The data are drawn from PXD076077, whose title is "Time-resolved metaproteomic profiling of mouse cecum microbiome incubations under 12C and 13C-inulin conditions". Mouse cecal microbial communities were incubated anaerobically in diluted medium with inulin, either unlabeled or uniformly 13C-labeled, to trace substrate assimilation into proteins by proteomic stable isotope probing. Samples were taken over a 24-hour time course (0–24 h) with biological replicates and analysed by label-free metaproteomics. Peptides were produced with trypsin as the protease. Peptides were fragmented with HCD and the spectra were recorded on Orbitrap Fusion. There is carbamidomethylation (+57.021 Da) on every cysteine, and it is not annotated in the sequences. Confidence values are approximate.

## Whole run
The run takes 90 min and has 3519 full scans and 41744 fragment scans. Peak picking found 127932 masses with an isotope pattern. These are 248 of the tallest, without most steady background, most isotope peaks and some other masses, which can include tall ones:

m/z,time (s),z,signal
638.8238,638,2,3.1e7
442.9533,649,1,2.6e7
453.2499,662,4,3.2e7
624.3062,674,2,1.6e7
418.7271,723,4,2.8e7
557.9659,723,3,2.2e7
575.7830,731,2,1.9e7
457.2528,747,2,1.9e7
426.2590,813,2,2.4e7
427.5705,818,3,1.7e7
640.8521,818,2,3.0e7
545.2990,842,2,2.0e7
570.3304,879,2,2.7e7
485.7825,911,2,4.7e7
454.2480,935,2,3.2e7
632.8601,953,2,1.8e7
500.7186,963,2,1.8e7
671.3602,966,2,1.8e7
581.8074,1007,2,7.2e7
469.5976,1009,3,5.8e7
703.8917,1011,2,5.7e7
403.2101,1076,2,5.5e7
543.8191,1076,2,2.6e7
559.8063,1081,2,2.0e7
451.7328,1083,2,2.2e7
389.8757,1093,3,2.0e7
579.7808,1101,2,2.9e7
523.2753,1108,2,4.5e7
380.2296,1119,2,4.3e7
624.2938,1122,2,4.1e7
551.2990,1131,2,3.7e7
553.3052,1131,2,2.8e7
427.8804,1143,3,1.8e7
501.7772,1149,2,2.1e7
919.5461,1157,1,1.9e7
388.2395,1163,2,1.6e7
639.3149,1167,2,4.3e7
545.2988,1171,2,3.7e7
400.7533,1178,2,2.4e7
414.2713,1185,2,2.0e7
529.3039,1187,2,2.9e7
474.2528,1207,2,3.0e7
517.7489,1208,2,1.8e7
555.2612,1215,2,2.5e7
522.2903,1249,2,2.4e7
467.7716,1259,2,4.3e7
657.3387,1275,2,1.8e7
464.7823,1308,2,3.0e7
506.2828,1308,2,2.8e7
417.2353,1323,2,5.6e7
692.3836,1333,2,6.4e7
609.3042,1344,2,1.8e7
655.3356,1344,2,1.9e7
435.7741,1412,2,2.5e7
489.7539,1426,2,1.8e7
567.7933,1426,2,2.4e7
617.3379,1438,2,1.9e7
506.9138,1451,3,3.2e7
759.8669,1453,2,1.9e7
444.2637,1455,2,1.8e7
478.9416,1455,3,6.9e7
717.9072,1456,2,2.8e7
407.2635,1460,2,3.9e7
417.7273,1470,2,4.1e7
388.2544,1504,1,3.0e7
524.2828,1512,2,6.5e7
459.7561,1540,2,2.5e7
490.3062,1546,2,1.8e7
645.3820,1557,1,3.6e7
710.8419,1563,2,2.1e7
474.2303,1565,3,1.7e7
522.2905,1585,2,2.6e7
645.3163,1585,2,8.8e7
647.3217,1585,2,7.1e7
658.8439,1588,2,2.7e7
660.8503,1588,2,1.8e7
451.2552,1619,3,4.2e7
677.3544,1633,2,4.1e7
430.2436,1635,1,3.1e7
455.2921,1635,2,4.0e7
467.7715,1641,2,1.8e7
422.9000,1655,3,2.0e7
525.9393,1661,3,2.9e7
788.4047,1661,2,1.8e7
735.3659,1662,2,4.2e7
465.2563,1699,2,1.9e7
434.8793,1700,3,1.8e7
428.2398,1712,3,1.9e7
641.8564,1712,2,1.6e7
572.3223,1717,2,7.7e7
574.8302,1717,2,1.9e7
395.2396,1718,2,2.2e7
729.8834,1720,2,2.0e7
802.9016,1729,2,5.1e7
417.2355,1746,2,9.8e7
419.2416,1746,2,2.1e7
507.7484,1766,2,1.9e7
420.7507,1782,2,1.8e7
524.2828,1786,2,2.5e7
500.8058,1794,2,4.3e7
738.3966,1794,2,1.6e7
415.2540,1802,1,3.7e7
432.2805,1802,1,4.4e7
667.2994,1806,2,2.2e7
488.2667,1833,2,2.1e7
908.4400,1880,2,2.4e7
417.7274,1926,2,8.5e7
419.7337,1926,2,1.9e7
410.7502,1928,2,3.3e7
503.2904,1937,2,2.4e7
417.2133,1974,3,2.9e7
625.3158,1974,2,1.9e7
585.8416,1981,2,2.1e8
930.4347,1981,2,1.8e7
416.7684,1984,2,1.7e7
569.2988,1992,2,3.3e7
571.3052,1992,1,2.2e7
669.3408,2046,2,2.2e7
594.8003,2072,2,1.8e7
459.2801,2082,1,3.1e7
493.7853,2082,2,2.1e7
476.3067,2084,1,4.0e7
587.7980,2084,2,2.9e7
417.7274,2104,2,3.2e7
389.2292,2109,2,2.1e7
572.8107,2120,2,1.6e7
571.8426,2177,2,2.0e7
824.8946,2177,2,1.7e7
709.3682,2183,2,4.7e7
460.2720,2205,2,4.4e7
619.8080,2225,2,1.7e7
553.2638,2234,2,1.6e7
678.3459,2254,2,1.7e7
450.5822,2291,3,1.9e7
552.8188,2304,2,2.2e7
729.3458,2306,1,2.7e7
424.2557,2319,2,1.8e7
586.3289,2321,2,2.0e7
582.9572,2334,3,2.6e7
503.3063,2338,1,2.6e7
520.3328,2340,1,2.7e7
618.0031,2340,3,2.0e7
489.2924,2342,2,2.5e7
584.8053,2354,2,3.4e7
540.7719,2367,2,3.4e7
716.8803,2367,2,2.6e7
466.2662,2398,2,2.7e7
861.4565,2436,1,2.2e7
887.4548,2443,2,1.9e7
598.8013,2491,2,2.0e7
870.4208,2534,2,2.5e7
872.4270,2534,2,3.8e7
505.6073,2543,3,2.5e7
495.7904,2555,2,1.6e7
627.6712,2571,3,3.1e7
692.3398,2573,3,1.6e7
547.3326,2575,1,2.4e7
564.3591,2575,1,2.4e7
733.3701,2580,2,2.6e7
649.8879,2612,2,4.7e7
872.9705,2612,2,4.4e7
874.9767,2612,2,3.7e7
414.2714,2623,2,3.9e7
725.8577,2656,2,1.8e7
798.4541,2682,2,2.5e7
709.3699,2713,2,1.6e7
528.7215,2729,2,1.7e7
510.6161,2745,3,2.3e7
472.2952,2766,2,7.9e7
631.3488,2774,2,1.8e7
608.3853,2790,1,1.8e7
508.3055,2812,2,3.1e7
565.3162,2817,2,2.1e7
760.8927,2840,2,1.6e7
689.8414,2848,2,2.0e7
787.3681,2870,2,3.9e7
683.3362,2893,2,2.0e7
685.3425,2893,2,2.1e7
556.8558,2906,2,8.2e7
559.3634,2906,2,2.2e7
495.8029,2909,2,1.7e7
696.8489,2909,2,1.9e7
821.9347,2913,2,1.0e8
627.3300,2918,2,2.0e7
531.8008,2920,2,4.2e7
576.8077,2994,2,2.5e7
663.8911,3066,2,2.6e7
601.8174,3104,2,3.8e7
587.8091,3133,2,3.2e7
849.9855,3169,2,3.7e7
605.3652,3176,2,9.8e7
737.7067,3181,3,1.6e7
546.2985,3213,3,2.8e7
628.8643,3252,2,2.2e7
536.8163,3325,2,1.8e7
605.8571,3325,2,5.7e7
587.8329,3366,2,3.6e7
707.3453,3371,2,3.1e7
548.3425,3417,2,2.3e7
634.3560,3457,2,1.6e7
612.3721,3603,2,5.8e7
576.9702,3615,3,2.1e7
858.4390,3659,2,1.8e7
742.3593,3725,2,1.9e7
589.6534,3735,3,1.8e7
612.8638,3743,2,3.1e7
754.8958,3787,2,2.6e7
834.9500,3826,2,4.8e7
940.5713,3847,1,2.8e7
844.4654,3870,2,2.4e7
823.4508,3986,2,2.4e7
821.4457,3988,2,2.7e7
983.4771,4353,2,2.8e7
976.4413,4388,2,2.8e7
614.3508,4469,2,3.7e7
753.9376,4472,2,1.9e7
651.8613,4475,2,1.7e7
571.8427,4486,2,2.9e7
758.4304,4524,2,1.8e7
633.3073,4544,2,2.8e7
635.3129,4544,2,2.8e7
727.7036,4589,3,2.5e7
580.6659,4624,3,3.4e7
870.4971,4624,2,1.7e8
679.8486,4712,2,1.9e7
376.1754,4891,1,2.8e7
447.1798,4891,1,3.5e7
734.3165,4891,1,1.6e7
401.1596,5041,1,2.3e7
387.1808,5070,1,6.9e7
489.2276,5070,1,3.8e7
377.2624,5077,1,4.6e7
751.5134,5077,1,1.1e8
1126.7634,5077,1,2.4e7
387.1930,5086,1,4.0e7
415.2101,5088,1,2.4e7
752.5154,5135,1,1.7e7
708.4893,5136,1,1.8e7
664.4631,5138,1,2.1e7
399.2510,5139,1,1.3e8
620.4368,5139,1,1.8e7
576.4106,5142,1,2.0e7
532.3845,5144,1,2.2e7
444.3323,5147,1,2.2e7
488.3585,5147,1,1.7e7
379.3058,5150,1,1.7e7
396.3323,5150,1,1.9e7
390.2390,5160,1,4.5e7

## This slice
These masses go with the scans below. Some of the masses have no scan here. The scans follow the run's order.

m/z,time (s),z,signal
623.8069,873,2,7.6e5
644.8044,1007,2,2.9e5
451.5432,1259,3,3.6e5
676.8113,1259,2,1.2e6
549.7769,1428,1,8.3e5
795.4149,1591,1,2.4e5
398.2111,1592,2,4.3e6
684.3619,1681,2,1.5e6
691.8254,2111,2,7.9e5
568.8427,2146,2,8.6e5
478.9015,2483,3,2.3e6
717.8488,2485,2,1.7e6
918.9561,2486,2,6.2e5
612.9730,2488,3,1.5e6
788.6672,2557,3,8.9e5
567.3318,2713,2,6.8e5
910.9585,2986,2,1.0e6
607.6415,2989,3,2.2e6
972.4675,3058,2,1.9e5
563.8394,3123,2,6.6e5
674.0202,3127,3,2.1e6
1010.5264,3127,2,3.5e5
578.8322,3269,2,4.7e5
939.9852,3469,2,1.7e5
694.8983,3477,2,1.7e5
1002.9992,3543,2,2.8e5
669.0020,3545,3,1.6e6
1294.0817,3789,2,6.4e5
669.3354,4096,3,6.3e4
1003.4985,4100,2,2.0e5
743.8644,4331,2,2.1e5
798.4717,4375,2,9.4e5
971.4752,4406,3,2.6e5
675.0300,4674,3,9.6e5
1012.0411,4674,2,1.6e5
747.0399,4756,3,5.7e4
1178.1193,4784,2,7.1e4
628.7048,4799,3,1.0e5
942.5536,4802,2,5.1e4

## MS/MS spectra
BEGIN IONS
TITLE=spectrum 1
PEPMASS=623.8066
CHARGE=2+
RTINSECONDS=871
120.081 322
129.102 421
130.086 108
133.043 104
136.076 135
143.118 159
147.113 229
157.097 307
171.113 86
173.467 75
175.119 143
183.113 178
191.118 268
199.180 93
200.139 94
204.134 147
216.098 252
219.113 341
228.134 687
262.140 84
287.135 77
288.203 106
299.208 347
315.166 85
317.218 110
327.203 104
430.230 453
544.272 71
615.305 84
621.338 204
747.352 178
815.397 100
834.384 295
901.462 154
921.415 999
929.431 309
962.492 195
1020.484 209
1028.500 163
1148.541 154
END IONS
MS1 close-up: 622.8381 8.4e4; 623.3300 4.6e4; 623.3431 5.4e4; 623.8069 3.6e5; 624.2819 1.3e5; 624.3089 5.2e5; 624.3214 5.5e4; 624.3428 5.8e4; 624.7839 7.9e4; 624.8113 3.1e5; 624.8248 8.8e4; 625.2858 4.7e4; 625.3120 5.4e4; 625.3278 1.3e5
Ranking: {"FAVNEQQPADK": "firm"}
Assignments:
430.23,y4+
129.10,y1-H2O+
219.11,b2+
120.08,imm. F
929.43,y8+
191.12,a2+
147.11,y1+
1028.50,y9+
130.09,y1-NH3+
815.40,y7+
315.17,y3-H2O+
262.14,y2+

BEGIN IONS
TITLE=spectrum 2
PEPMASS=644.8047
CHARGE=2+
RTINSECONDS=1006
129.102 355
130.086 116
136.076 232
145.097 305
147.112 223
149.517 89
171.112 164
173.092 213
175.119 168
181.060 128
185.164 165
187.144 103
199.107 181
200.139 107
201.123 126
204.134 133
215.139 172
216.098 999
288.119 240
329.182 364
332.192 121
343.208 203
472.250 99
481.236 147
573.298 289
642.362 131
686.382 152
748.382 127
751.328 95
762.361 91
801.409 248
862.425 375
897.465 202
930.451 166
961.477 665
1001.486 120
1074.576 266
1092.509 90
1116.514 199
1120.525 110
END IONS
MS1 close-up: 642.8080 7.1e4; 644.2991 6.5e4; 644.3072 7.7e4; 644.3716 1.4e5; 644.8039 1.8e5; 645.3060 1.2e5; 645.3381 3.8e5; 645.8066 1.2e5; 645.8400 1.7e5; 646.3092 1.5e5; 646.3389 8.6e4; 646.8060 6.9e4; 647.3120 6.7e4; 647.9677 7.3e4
Ranking: {"TADAEDITEPAR": "firm"}
Assignments:
145.10,a2+
573.30,y5+
801.41,y7+
288.12,b3+
173.09,b2+
343.21,y3+
1116.51,y10+
175.12,y1+
930.45,y8+
686.38,y6+
1001.49,y9+
472.25,y4+

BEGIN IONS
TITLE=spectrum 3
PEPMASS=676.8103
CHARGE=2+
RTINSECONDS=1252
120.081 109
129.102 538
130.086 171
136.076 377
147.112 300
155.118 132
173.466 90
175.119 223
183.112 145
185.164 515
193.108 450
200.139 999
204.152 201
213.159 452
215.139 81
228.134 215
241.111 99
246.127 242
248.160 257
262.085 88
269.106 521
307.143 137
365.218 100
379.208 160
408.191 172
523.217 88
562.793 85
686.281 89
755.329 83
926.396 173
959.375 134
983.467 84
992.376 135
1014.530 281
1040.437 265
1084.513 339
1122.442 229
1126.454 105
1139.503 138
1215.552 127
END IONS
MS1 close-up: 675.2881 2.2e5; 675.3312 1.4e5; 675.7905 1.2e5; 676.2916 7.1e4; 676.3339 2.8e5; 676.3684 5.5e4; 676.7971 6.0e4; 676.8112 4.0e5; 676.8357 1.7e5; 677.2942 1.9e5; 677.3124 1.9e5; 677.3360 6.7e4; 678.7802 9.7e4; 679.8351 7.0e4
Ranking: {"HMTGSDFSEITK": "firm"}
Assignments:
129.10,y1-H2O+
269.11,b2+
1084.51,y10+
147.11,y1+
248.16,y2+
130.09,y1-NH3+
992.38,b9+
1215.55,y11+
120.08,imm. F
241.11,a2+
983.47,y9+

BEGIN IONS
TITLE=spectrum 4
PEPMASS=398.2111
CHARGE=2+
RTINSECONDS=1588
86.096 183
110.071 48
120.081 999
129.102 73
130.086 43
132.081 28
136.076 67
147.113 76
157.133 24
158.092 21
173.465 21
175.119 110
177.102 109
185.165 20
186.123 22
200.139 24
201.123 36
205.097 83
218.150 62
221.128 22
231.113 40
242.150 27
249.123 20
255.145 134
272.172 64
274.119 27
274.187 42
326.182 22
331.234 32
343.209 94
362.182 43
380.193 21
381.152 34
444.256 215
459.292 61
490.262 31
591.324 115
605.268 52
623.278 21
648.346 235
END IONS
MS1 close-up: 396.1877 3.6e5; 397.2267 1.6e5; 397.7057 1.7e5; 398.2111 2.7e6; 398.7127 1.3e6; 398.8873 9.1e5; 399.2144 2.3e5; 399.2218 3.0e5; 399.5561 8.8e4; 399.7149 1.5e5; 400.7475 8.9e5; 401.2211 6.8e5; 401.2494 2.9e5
Ranking: {"FGFTAPR": "firm"}
Assignments:
120.08,imm. F
648.35,y6+
444.26,y4+
255.15,y2-NH3+
591.32,y5+
175.12,y1+
177.10,a2+
343.21,y3+
205.10,b2+
272.17,y2+
231.11,internal FT-H2O
326.18,y3-NH3+
221.13,internal FT-CO
158.09,y1-NH3+
249.12,internal FT

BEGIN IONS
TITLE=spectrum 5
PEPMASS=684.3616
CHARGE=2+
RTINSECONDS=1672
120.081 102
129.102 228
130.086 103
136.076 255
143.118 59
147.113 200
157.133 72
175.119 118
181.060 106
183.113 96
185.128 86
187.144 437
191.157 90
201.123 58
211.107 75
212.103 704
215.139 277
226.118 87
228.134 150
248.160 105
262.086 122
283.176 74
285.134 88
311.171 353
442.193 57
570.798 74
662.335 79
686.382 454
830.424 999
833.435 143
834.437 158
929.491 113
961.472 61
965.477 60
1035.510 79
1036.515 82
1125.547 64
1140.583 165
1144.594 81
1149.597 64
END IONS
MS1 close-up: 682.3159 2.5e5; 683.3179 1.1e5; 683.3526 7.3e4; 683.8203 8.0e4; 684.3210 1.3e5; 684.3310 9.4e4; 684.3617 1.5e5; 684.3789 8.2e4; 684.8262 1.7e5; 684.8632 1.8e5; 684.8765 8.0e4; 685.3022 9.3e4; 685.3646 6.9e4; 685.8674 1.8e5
Ranking: {"LNPNVPATGDLEK": "good"}
Assignments:
830.42,y8+
311.17,internal PNV
129.10,y1-H2O+
147.11,y1+
1140.58,y11+
228.13,b2+
929.49,y9+
130.09,y1-NH3+
662.34,y6+
211.11,b2-NH3+
570.80,y11++
961.47,b10-H2O+
442.19,internal PATGD

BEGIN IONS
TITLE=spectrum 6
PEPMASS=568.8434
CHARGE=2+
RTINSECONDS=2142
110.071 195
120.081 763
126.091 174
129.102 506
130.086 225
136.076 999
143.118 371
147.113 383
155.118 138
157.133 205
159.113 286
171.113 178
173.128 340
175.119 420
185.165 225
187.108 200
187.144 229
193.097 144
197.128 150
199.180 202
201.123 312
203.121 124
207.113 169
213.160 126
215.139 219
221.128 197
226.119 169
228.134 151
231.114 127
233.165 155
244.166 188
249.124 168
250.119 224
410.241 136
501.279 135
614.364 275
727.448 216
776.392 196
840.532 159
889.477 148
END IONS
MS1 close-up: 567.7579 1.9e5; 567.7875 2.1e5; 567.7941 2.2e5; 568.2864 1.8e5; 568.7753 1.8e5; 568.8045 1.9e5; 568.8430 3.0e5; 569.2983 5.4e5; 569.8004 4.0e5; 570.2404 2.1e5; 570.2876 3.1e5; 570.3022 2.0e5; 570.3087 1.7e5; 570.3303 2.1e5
Ranking: {"APQLIIATPGR": "good"}
Assignments:
175.12,y1+
614.36,y6+
727.45,y7+
840.53,y8+
410.24,b4+
501.28,y5+

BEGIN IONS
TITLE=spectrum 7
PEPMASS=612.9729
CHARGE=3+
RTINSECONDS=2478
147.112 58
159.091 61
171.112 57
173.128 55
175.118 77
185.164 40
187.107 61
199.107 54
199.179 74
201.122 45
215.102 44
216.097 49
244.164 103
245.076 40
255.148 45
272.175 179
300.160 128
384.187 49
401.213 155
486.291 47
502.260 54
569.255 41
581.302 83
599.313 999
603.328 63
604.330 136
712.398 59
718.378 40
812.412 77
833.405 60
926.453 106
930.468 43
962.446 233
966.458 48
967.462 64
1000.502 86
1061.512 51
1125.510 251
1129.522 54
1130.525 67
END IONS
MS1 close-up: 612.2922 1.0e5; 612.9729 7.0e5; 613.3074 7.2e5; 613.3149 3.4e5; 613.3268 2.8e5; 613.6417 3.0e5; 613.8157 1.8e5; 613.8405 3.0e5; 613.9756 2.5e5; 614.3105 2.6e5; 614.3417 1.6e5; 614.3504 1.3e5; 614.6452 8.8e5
Ranking: {"KLM[Oxidation]ETVDEYIPTPER": "firm"}
Assignments:
599.31,y5+
1125.51,b9+
962.45,b8+
401.21,y3+
300.16,y5++
581.30,y5-H2O+
175.12,y1+
187.11,internal VD-CO
833.41,b7+
712.40,y6+
171.11,internal PT-CO
173.13,internal TV-CO
502.26,y4+
199.11,internal PT
1061.51,b9-CH4SO+
384.19,y3-NH3+
201.12,internal TV
215.10,internal VD
245.08,internal DE
718.38,b6+

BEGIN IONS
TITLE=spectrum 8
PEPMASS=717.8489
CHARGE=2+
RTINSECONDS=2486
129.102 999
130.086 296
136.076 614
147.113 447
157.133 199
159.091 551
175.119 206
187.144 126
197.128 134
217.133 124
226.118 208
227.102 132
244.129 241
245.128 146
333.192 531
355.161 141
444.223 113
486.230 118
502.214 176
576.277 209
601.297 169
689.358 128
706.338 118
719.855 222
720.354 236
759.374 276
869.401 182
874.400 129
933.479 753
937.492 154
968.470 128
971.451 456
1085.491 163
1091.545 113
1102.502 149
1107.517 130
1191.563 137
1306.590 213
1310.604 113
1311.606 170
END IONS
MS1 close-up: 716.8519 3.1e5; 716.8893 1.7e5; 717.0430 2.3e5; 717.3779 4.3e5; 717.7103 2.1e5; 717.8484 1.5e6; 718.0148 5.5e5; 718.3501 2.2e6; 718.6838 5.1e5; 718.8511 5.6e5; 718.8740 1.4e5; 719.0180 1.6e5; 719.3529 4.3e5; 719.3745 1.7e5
Ranking: {"KDEEPFLNEWK": "firm"}
Assignments:
129.10,y1-H2O+
933.48,y7+
159.09,imm. W
333.19,y2+
147.11,y1+
130.09,y1-NH3+
244.13,b2+
1306.59,y10+
576.28,y4+
226.12,b2-H2O+
502.21,b4+
601.30,internal PFLNE
1102.50,b9+
245.13,internal PF
355.16,b3-H2O+
1191.56,y9+
227.10,b2-NH3+
689.36,y5+
217.13,internal PF-CO
444.22,y3-H2O+

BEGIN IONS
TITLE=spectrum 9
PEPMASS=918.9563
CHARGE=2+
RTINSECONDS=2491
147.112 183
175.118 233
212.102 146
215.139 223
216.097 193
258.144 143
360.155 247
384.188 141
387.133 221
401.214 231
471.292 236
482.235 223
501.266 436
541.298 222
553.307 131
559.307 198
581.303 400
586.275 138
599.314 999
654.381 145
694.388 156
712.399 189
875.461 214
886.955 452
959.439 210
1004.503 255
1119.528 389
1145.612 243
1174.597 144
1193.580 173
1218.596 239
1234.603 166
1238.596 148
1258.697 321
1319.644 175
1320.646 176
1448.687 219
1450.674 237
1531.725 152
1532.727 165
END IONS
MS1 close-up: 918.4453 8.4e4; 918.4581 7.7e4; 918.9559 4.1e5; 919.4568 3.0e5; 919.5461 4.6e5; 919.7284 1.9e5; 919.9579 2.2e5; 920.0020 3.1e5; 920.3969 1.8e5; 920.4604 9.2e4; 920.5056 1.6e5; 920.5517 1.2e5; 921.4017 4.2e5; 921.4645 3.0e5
The same neutral mass as scan 7, in a different charge state and at about the same time. Shared peaks include scan 7's y1+, y3+, y5+ and y6+.
Ranking: {"KLM[Oxidation]ETVDEYIPTPER": "firm"}
Assignments:
599.31,y5+
886.96,precursor-CH4SO++
581.30,y5-H2O+
1119.53,y9+
1004.50,y8+
1218.60,y10+
175.12,y1+
401.21,y3+
1448.69,y12+
875.46,y7+
712.40,y6+
1320.65,y11+ isotope
1319.64,y11+
1532.73,y13-CH4SO+ isotope
694.39,y6-H2O+
1531.73,y13-CH4SO+
1238.60,b10+
654.38,b6-CH4SO+
1174.60,b10-CH4SO+
384.19,y3-NH3+

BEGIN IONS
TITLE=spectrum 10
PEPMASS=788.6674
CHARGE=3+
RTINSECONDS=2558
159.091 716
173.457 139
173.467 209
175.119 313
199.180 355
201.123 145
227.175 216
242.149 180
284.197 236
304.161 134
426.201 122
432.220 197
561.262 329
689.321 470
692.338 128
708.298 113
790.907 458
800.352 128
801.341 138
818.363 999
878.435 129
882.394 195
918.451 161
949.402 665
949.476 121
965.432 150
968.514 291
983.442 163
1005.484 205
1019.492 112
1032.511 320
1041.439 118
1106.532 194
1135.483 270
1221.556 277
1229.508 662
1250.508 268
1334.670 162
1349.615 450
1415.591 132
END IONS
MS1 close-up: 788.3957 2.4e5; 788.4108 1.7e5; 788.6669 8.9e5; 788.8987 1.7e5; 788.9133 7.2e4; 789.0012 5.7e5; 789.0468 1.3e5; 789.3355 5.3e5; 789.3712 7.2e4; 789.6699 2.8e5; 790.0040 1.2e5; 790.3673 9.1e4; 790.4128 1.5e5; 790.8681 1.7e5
Ranking: {"IGDTHEGTATMDWMEQEQER": "firm"}
Assignments:
818.36,y6+
159.09,imm. W
949.40,y7+
1229.51,b12+
689.32,y5+
561.26,y4+
175.12,y1+
1135.48,y8+
1250.51,y9+
432.22,y3+
882.39,b9+
983.44,b10+
965.43,b10-H2O+
801.34,y6-NH3+
304.16,y2+
1415.59,b13+
800.35,y6-H2O+
708.30,b13++
Probable co-eluting peptide: ILGADTSVDLEETGR (2+), giving b2+ 227.18, b3+ 284.20, y8+ 918.45, y9+ 1005.48, y10+ 1106.53, y11+ 1221.56, y13+ 1349.62

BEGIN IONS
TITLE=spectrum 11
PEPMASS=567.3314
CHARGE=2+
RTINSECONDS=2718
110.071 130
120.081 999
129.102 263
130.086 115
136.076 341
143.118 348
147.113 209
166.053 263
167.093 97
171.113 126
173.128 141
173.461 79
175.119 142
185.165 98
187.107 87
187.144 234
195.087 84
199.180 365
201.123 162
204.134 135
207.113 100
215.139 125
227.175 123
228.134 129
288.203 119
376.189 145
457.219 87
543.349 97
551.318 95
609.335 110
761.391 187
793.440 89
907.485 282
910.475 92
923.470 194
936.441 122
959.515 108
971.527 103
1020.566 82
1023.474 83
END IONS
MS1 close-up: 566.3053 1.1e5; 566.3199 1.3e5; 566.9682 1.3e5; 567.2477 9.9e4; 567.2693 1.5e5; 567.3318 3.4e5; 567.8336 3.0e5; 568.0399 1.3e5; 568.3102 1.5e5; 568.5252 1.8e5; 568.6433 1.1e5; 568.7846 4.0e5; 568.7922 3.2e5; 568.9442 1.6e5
Ranking: {"ILNEIVAYAK": "firm"}
Assignments:
199.18,a2+
136.08,imm. Y
907.49,y8+
129.10,y1-H2O+
147.11,y1+
201.12,y2-NH3+
227.18,b2+
130.09,y1-NH3+
551.32,y5+
793.44,y7+
1020.57,y9+

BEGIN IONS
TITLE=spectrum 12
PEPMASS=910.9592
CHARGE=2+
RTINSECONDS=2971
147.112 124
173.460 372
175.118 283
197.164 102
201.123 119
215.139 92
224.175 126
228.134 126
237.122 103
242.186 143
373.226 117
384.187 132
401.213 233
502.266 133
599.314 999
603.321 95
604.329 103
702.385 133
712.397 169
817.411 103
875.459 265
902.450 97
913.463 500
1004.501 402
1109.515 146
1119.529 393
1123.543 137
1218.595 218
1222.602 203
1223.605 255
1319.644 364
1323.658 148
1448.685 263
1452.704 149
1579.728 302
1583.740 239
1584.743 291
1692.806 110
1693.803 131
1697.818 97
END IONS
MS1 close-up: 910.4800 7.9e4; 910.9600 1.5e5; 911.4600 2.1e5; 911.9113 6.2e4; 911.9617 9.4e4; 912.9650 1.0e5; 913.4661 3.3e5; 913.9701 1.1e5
Relative to scan 7, the neutral mass is about 15.99 Da lighter. Shared peaks include that scan's y1+, y3+, y5+ and y6+. Moved by the same mass: scan 7's b6+ to 702.39, b7+ to 817.41, b9+ to 1109.52.
Ranking: {"KLMETVDEYIPTPER": "firm"}
Assignments:
599.31,y5+
1004.50,y8+
1119.53,y9+
1319.64,b11+
1579.73,y13+
175.12,y1+
875.46,y7+
1448.69,y12+
1223.61,b10+ isotope
401.21,y3+
1218.60,y10+
1222.60,b10+
712.40,y6+
1109.52,b9+
242.19,b2+
502.27,b4+
702.39,b6+
384.19,y3-NH3+
1693.80,y14+ isotope
224.18,b2-H2O+
201.12,internal TV
373.23,b3+
1692.81,y14+
817.41,b7+
902.45,precursor-NH3++
603.32,b5+

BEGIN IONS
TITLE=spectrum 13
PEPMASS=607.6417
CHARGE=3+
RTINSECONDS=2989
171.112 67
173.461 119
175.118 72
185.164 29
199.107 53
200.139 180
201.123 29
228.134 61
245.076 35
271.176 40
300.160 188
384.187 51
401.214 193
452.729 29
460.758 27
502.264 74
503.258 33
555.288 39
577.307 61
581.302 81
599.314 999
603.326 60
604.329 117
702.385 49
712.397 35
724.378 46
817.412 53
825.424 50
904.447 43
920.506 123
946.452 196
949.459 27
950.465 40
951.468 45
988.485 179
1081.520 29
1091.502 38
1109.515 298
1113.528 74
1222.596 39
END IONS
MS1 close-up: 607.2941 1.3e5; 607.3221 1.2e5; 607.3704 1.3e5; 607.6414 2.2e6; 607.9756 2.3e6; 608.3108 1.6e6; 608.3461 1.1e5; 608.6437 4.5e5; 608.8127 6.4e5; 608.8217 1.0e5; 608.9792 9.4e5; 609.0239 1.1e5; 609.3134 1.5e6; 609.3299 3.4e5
Same neutral mass as scan 12, at another charge and at about the same time. The peaks in common include that scan's b6+, b7+, b9+, b10+, y1+, y3+, y5+ and y6+.
Ranking: {"KLMETVDEYIPTPER": "firm"}
Assignments:
599.31,y5+
1109.52,b9+
946.45,b8+
401.21,y3+
300.16,y5++
581.30,y5-H2O+
502.26,b4+
175.12,y1+
171.11,internal PT-CO
199.11,internal PT
817.41,b7+
384.19,y3-NH3+
702.39,b6+
1222.60,b10+
1091.50,b9-H2O+
245.08,internal DE
712.40,y6+
201.12,internal TV
1081.52,a9+

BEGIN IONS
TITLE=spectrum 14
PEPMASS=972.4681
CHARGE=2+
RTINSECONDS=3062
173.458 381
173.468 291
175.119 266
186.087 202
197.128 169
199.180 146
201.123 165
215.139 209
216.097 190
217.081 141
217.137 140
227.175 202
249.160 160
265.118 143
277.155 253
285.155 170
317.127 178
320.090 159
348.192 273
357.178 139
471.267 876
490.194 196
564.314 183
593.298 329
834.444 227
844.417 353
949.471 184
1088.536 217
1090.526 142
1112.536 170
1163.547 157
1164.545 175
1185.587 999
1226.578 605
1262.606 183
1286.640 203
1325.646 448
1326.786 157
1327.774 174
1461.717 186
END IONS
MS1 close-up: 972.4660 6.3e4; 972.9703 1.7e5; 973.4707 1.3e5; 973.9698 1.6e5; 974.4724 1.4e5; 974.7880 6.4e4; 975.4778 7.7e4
Ranking: {"LAHEIDQNNQVGQMLAY": "tentative"}
Assignments:
348.19,y3-H2O+
564.31,b5+
1262.61,b11+
1164.55,b10+ isotope
1163.55,b10+

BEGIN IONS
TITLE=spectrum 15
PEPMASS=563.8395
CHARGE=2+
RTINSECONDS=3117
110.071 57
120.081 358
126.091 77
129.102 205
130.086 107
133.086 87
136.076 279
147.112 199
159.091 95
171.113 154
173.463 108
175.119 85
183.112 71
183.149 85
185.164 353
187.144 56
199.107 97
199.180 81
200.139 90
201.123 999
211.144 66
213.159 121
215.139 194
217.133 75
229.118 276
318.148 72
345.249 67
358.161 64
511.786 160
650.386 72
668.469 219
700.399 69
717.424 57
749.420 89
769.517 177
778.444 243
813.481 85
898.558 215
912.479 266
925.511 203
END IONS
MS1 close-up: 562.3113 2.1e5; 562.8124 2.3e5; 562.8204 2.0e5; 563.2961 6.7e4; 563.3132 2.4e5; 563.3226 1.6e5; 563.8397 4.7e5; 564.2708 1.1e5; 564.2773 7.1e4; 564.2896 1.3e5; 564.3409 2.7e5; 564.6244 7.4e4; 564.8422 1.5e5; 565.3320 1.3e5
Ranking: {"DLETPIIVVK": "firm"}
Assignments:
201.12,a2+
229.12,b2+
668.47,y6+
898.56,y8+
129.10,y1-H2O+
147.11,y1+
769.52,y7+
130.09,y1-NH3+
345.25,y3+
358.16,b3+

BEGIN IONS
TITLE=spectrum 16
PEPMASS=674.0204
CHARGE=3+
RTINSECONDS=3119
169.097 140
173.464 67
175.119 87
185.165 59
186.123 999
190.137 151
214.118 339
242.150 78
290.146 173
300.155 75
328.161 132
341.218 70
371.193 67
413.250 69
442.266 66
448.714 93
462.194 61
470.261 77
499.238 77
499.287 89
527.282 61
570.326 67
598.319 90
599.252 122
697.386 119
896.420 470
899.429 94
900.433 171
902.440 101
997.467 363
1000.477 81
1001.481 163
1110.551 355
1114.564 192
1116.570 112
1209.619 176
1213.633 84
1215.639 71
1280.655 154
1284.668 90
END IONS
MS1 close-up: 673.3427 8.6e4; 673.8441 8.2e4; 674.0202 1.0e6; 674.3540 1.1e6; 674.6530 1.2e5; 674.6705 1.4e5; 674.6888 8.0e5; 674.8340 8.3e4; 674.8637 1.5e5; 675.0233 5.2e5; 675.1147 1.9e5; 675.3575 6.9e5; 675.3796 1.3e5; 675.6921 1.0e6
Ranking: {"NVGGIEGLAVITPTVHGDDR": "firm"}
Assignments:
186.12,a2+
896.42,y8+
997.47,y9+
1110.55,y10+
214.12,b2+
1209.62,y11+
290.15,y2+
1280.66,y12+
328.16,b4+
599.25,y5+
448.71,y8++
175.12,y1+
242.15,internal GLA
499.24,y9++
300.16,internal GIE
341.22,internal GLAV
371.19,internal EGLA
462.19,y4+

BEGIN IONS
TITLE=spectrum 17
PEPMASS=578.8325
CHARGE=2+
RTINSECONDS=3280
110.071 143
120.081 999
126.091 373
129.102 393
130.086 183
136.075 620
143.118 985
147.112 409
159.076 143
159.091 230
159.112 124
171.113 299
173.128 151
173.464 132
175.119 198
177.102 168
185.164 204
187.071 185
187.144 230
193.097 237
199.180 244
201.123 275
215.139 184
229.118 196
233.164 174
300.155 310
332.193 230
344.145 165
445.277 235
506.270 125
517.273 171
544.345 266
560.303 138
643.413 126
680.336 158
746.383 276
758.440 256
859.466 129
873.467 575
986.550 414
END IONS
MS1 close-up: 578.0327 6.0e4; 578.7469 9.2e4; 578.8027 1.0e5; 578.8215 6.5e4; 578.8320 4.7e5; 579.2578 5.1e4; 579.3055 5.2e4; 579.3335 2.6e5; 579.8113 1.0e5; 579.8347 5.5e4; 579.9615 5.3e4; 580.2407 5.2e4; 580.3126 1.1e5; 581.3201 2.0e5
Ranking: {"GILDDVVINAK": "firm"}
Assignments:
143.12,a2+
873.47,y8+
986.55,y9+
147.11,y1+
129.10,y1-H2O+
171.11,b2+
201.12,y2-NH3+
544.35,y5+
758.44,y7+
445.28,y4+
332.19,y3+
130.09,y1-NH3+
344.15,internal LDD
643.41,y6+
Probable co-eluting peptide: DALLWAVENK (2+), giving b2+ 187.07, b3+ 300.16, y5+ 560.30, y6+ 746.38, y7+ 859.47

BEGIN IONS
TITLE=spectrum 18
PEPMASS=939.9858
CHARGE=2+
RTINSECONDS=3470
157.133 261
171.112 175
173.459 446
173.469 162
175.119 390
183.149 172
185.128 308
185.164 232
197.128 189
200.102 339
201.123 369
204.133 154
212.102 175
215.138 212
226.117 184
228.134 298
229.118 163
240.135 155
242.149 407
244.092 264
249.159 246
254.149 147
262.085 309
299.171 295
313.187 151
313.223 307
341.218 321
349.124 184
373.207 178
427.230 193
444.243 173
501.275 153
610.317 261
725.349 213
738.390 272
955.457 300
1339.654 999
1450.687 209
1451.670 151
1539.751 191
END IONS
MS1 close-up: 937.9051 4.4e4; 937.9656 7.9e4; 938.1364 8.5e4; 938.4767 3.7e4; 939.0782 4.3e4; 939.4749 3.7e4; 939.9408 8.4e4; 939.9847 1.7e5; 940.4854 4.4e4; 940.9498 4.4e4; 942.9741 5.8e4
Ranking: {"AIGVAQPTSVMVDTFGTGK": "good"}
Assignments:
1339.65,y13+
242.15,b3+
341.22,b4+
185.13,b2+
313.22,a4+
955.46,y9+
228.13,internal GVA
299.17,internal VAQ
610.32,y6+
157.13,a2+
725.35,y7+
1450.69,y14-NH3+
204.13,y2+

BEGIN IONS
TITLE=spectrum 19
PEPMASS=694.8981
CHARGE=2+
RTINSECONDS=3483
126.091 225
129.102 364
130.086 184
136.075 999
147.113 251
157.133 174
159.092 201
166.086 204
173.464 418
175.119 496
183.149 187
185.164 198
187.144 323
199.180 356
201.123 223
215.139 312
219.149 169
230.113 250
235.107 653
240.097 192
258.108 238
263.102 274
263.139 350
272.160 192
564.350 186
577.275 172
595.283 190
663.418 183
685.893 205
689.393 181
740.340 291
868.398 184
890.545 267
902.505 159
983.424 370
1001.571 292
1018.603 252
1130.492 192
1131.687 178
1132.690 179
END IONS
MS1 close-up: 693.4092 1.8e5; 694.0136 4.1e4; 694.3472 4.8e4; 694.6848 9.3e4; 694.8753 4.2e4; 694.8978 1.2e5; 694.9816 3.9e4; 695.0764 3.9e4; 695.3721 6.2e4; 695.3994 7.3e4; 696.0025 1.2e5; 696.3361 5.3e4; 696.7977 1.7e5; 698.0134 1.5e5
Ranking: {"QEIQNLVILYR": "firm"}
Assignments:
136.08,imm. Y
175.12,y1+
1001.57,y8-NH3+
890.55,y7+
1018.60,y8+
230.11,a2+
258.11,b2+
685.89,precursor-H2O++
240.10,b2-H2O+
595.28,b5-H2O+
564.35,y4+
663.42,y5+
1132.69,y9+ isotope
1131.69,y9+

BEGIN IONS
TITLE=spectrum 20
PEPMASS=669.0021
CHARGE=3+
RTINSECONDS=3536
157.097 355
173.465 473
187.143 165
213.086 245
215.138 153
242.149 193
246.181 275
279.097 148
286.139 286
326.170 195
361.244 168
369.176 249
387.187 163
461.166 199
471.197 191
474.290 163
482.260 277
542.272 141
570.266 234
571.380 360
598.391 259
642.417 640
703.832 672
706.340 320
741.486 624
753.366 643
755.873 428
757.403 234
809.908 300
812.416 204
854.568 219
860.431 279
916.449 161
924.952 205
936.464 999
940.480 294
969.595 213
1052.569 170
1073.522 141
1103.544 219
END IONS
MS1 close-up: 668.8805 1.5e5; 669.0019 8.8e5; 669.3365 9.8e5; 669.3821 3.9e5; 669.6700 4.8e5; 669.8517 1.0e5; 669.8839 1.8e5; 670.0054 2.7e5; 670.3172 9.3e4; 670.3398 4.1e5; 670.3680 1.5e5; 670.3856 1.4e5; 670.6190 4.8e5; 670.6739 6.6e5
Ranking: {"GVETLVGEFHPYSDEVVK": "firm"}
Assignments:
936.46,y8+
703.83,y12++
753.37,y13++
157.10,b2+
809.91,y14++
286.14,b3+
860.43,y15++
482.26,b5-H2O+
246.18,y2+
369.18,b4-H2O+
924.95,y16++
471.20,internal GEFH
187.14,internal TL-CO
387.19,b4+
474.29,y4+
215.14,internal TL
1073.52,y9+

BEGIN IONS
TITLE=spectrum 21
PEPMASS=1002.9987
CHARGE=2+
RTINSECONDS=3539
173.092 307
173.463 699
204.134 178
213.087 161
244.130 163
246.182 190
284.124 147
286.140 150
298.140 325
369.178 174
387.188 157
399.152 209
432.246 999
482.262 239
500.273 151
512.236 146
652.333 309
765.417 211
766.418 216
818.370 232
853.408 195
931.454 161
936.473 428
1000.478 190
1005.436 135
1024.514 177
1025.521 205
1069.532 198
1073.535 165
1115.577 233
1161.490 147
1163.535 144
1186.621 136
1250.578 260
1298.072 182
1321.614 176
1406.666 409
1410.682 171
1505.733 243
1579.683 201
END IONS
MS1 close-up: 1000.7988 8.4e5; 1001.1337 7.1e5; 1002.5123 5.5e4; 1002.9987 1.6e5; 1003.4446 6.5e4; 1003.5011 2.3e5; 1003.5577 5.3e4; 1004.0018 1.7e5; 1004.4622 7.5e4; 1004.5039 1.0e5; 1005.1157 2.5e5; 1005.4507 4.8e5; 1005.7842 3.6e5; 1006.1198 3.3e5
The same neutral mass as scan 20, at another charge and at about the same time. Shared peaks include scan 20's b3+, b4+, y2+, y8+ and y9+.
Ranking: {"GVETLVGEFHPYSDEVVK": "good"}
Assignments:
936.47,y8+
1406.67,y12+
1505.73,y13+
482.26,b5-H2O+
1069.53,b10+
246.18,y2+
369.18,b4-H2O+
1073.54,y9+
387.19,b4+
500.27,b5+
286.14,b3+

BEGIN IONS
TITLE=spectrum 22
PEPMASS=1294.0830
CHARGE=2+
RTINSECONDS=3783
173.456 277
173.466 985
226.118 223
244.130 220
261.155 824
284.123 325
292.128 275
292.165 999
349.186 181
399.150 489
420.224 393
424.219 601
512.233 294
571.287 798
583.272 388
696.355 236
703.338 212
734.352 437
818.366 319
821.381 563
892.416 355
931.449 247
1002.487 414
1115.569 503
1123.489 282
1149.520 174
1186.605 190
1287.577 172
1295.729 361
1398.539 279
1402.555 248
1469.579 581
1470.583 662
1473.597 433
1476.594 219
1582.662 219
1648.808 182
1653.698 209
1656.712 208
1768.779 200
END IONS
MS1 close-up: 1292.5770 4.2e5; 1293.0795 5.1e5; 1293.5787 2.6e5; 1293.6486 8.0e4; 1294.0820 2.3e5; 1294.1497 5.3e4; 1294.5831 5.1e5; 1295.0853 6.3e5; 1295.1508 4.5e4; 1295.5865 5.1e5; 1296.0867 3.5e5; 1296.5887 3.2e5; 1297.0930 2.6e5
Ranking: {"AGYKPGEDIAIACDCAASYFYNK as its M+3 isotope": "firm"}
Assignments:
292.17,internal YK
261.16,y2+
571.29,y4+
1470.58,y12+ isotope
424.22,y3+
1469.58,y12+
821.38,y6+
1115.57,b11+
399.15,internal PGED
734.35,y5+
1002.49,b10+
420.22,b4+
583.27,internal PGEDIA
892.42,y7+
284.12,internal PGE
818.37,b8+
512.23,internal PGEDI
1123.49,y9+
1398.54,y11+
292.13,b3+
931.45,b9+
244.13,y2-NH3+
1582.66,y13+
703.34,b7+
1653.70,y14+
1186.61,b12+
349.19,internal GYK

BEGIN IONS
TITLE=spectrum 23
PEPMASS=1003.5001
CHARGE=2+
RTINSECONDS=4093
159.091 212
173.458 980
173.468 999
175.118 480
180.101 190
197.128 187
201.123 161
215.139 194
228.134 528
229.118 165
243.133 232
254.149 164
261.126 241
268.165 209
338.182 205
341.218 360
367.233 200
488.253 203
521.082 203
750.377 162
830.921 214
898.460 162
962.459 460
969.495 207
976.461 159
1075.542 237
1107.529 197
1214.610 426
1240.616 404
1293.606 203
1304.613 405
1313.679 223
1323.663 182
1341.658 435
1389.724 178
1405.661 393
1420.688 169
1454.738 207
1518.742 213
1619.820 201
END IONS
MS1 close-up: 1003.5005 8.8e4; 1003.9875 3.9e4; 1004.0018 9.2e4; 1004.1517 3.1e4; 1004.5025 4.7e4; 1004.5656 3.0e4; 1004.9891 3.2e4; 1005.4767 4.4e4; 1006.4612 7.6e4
Ranking: {"LNIM[Oxidation]LTGGDLPDSM[Oxidation]ILDR": "firm"}
Assignments:
228.13,b2+
175.12,y1+
962.46,y8+
1341.66,y13-CH4SO+
1304.61,y12+
1240.62,y12-CH4SO+
1405.66,y13+
341.22,b3+
1075.54,y9+
1518.74,y14+
1454.74,y14-CH4SO+
488.25,b4+
898.46,y8-CH4SO+
750.38,y6+

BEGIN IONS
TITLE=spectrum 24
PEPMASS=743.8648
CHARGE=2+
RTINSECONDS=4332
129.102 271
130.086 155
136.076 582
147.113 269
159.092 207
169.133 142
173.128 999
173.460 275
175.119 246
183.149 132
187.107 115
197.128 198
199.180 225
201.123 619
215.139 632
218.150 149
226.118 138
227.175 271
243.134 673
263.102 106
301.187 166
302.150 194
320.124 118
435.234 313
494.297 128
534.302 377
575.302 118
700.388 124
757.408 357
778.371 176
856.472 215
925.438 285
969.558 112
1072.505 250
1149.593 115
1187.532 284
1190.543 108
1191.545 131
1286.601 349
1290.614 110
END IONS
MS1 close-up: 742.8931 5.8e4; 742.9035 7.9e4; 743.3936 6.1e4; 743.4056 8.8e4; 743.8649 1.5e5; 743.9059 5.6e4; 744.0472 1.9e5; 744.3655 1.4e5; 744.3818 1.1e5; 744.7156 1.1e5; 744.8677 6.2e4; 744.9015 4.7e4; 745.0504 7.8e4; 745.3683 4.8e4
Ranking: {"TVVDFFEDVPYR": "firm"}
Assignments:
173.13,a2+
201.12,b2+
136.08,imm. Y
534.30,y4+
1286.60,y10+
435.23,y3+
925.44,y7+
1187.53,y9+
1072.51,y8+
175.12,y1+
197.13,internal VP
778.37,y6+
169.13,internal VP-CO
263.10,internal DF

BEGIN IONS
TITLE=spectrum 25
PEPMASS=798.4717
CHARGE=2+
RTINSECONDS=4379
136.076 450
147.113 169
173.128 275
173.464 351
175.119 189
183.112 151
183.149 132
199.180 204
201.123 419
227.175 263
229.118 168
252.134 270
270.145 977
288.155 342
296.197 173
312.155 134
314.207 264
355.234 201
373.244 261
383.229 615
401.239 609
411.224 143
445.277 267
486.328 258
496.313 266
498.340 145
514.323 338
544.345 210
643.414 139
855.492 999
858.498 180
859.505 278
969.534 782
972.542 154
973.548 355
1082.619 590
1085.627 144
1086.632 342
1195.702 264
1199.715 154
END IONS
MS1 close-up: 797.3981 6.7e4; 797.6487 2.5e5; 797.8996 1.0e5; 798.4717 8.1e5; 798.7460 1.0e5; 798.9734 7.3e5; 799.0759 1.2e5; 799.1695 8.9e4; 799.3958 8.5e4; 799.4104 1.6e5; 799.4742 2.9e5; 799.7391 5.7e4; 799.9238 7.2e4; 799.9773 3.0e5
Ranking: {"LSSLLINPDVVNALK": "firm"}
Assignments:
855.49,y8+
270.15,b3-H2O+
969.53,y9+
383.23,b4-H2O+
401.24,b4+
1082.62,y10+
201.12,b2+
288.16,b3+
514.32,b5+
173.13,a2+
445.28,y4+
496.31,b5-H2O+
1195.70,y11+
314.21,y3-NH3+
227.18,internal LL
373.24,a4+
486.33,a5+
544.35,y5+
199.18,internal LL-CO
147.11,y1+
183.11,b2-H2O+
411.22,internal PDVV
643.41,y6+
312.16,internal PDV

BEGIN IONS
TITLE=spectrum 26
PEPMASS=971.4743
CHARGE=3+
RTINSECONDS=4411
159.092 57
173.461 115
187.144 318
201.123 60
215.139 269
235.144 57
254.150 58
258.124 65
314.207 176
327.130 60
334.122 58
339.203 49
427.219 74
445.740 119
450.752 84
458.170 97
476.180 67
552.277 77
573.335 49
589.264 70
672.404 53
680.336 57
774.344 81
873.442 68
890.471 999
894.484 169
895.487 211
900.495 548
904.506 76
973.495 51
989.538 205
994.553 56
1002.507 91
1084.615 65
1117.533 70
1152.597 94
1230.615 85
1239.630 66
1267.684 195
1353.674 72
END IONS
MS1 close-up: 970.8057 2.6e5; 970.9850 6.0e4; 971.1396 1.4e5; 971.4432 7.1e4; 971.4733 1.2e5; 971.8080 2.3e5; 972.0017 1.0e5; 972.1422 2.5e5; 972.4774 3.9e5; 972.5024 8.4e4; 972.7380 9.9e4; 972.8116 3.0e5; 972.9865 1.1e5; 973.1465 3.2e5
Ranking: {"DAMSALNANPTIDLENSYVPLQNQYK as its M+3 isotope": "good"}
Assignments:
890.47,y7+
187.14,internal TI-CO
215.14,internal TI
989.54,y8+
445.74,y7++
458.17,b5-H2O+
1152.60,y9+
1002.51,y17-H2O++
774.34,b8+
552.28,y4+
427.22,internal PTID
1353.67,y11+
589.26,b6+
873.44,y7-NH3+
476.18,b5+
1239.63,y10+
680.34,y5+
339.20,internal PLQ

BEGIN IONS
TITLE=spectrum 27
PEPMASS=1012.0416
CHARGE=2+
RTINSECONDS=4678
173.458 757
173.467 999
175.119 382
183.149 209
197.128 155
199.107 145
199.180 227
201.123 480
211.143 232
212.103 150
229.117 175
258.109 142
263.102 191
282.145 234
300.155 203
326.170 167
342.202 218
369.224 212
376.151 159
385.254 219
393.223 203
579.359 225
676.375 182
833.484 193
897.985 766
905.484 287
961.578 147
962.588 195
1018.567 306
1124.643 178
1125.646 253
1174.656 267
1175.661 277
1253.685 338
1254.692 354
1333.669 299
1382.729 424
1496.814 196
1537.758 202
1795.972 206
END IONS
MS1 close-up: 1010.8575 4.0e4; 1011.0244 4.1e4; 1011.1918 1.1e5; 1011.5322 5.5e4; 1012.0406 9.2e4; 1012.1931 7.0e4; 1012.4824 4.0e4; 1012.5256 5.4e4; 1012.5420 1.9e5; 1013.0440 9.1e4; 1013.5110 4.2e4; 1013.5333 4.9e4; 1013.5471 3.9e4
Ranking: {"DIPTTLEEYKDVLIAFR": "firm"}
Assignments:
897.99,y15++
201.12,a2+
1382.73,y11+
175.12,y1+
1254.69,y10+ isotope
1253.69,y10+
282.15,internal PTT-H2O
393.22,y3+
300.16,internal PTT
833.48,y7+
1124.64,y9+
229.12,b2+
326.17,b3+
961.58,y8+

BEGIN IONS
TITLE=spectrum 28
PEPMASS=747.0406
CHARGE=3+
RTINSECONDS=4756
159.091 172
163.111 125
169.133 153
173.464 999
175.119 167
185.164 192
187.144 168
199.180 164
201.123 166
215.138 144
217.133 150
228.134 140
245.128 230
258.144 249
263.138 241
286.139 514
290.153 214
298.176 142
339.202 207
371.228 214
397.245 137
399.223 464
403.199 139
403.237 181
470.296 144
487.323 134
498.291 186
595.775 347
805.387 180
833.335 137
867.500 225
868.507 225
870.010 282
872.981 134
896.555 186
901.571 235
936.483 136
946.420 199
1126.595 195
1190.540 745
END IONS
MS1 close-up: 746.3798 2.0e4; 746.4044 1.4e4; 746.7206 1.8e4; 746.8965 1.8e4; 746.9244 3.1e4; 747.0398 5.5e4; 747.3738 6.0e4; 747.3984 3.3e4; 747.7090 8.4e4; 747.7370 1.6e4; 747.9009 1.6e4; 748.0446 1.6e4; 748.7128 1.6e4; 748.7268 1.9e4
Ranking: {"M[Oxidation]VFSVATALIPFLENDDANR": "good"}
Assignments:
1190.54,y10+
595.78,y10++
258.14,internal SVA
946.42,y8+
805.39,b8-H2O+
175.12,y1+
833.34,y7+
936.48,b9+

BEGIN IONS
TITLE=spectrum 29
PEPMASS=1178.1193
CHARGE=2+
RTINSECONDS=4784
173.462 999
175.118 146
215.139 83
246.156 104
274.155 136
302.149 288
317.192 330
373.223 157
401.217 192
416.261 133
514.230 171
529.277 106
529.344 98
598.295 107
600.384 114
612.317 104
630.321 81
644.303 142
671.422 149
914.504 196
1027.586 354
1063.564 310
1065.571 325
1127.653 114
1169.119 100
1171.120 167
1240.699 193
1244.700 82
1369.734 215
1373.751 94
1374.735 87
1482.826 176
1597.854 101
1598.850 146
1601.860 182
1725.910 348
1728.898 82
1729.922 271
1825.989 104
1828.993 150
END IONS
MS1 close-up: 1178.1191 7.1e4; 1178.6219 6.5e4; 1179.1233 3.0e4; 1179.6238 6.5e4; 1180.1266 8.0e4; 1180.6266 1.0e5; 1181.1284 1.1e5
Ranking: {"QTPGFVGADLENVLNEAALVAAR": "firm"}
Assignments:
1027.59,y10+
1725.91,y17+
317.19,y3+
1063.56,y21++
302.15,internal PGF
1369.73,y13+
914.50,y9+
1240.70,y12+
401.22,internal PGFV
1482.83,y14+
514.23,b5-NH3+
671.42,y7+
1598.85,y15+ isotope
175.12,y1+
416.26,y4+
600.38,y6+
529.28,internal PGFVGA
612.32,b6-H2O+
246.16,y2+
1597.85,y15+
1169.12,precursor-H2O++
529.34,y5+
630.32,b6+

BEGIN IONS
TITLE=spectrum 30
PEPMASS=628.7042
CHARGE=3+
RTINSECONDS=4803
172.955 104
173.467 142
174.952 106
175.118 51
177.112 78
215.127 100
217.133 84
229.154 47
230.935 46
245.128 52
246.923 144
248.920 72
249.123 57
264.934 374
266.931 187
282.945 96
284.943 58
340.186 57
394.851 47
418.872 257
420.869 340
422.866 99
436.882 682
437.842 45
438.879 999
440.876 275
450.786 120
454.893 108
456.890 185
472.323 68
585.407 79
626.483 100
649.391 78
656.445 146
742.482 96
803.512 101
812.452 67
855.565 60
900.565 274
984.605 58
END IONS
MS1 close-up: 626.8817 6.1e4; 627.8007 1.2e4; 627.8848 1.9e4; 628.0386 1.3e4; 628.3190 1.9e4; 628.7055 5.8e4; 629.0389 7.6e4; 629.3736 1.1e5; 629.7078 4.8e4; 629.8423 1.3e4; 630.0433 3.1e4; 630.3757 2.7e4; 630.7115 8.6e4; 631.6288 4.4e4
Ranking: {"IPEIPVYATPFALALIR": "firm"}
Assignments:
900.57,y8+
656.45,y6+
450.79,y8++
803.51,y7+
585.41,y5+
649.39,b6+
472.32,y4+
812.45,b7+
340.19,b3+
175.12,y1+

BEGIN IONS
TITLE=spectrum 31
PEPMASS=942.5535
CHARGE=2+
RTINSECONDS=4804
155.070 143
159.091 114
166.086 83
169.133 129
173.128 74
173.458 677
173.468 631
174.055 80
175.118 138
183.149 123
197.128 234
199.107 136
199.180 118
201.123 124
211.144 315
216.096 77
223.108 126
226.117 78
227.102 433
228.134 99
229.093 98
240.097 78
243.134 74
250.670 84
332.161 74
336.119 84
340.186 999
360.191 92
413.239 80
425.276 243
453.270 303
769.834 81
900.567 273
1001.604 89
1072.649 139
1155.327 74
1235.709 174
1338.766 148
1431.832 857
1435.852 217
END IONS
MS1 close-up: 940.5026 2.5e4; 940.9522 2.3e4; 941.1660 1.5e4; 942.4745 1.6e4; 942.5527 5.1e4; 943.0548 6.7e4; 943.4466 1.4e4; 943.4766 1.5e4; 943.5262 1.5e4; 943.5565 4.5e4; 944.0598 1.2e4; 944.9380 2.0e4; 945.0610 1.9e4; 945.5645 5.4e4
The same neutral mass as scan 30, in a different charge state and at about the same time. The peaks in common include that scan's b3+, y1+ and y8+.
Ranking: {"IPEIPVYATPFALALIR": "firm"}
Assignments:
340.19,b3+
1431.83,y13+
227.10,internal PE
211.14,b2+
453.27,b4+
900.57,y8+
425.28,a4+
197.13,internal PV
1235.71,y11+
1072.65,y10+
175.12,y1+
199.11,internal TP
169.13,internal PV-CO
183.15,a2+
360.19,internal PVY
1001.60,y9+
243.13,internal EI

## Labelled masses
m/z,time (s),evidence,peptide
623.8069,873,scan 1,FAVNEQQPADK
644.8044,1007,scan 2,TADAEDITEPAR
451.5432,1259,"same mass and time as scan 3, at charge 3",HMTGSDFSEITK
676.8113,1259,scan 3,HMTGSDFSEITK
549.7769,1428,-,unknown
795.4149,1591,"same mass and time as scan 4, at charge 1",FGFTAPR
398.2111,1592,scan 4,FGFTAPR
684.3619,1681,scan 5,LNPNVPATGDLEK
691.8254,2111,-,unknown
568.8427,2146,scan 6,APQLIIATPGR
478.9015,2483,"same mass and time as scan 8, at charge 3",KDEEPFLNEWK
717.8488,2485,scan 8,KDEEPFLNEWK
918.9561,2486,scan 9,KLM[Oxidation]ETVDEYIPTPER
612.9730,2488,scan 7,KLM[Oxidation]ETVDEYIPTPER
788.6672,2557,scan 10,IGDTHEGTATMDWMEQEQER
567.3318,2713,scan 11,ILNEIVAYAK
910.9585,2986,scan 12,KLMETVDEYIPTPER
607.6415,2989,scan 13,KLMETVDEYIPTPER
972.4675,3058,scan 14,LAHEIDQNNQVGQMLAY (uncertain)
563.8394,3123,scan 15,DLETPIIVVK
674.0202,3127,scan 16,NVGGIEGLAVITPTVHGDDR
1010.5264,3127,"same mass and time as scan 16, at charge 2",NVGGIEGLAVITPTVHGDDR
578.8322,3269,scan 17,GILDDVVINAK
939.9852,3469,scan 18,AIGVAQPTSVMVDTFGTGK
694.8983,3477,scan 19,QEIQNLVILYR
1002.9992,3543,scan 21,GVETLVGEFHPYSDEVVK
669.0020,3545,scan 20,GVETLVGEFHPYSDEVVK
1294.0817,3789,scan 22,AGYKPGEDIAIACDCAASYFYNK as its M+3 isotope
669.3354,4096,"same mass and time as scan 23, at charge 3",LNIM[Oxidation]LTGGDLPDSM[Oxidation]ILDR
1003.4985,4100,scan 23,LNIM[Oxidation]LTGGDLPDSM[Oxidation]ILDR
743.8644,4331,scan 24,TVVDFFEDVPYR
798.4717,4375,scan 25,LSSLLINPDVVNALK
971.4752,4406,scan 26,DAMSALNANPTIDLENSYVPLQNQYK as its M+3 isotope
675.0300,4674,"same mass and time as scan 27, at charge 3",DIPTTLEEYKDVLIAFR
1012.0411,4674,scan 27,DIPTTLEEYKDVLIAFR
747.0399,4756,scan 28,M[Oxidation]VFSVATALIPFLENDDANR
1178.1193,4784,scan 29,QTPGFVGADLENVLNEAALVAAR
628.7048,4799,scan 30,IPEIPVYATPFALALIR
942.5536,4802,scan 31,IPEIPVYATPFALALIR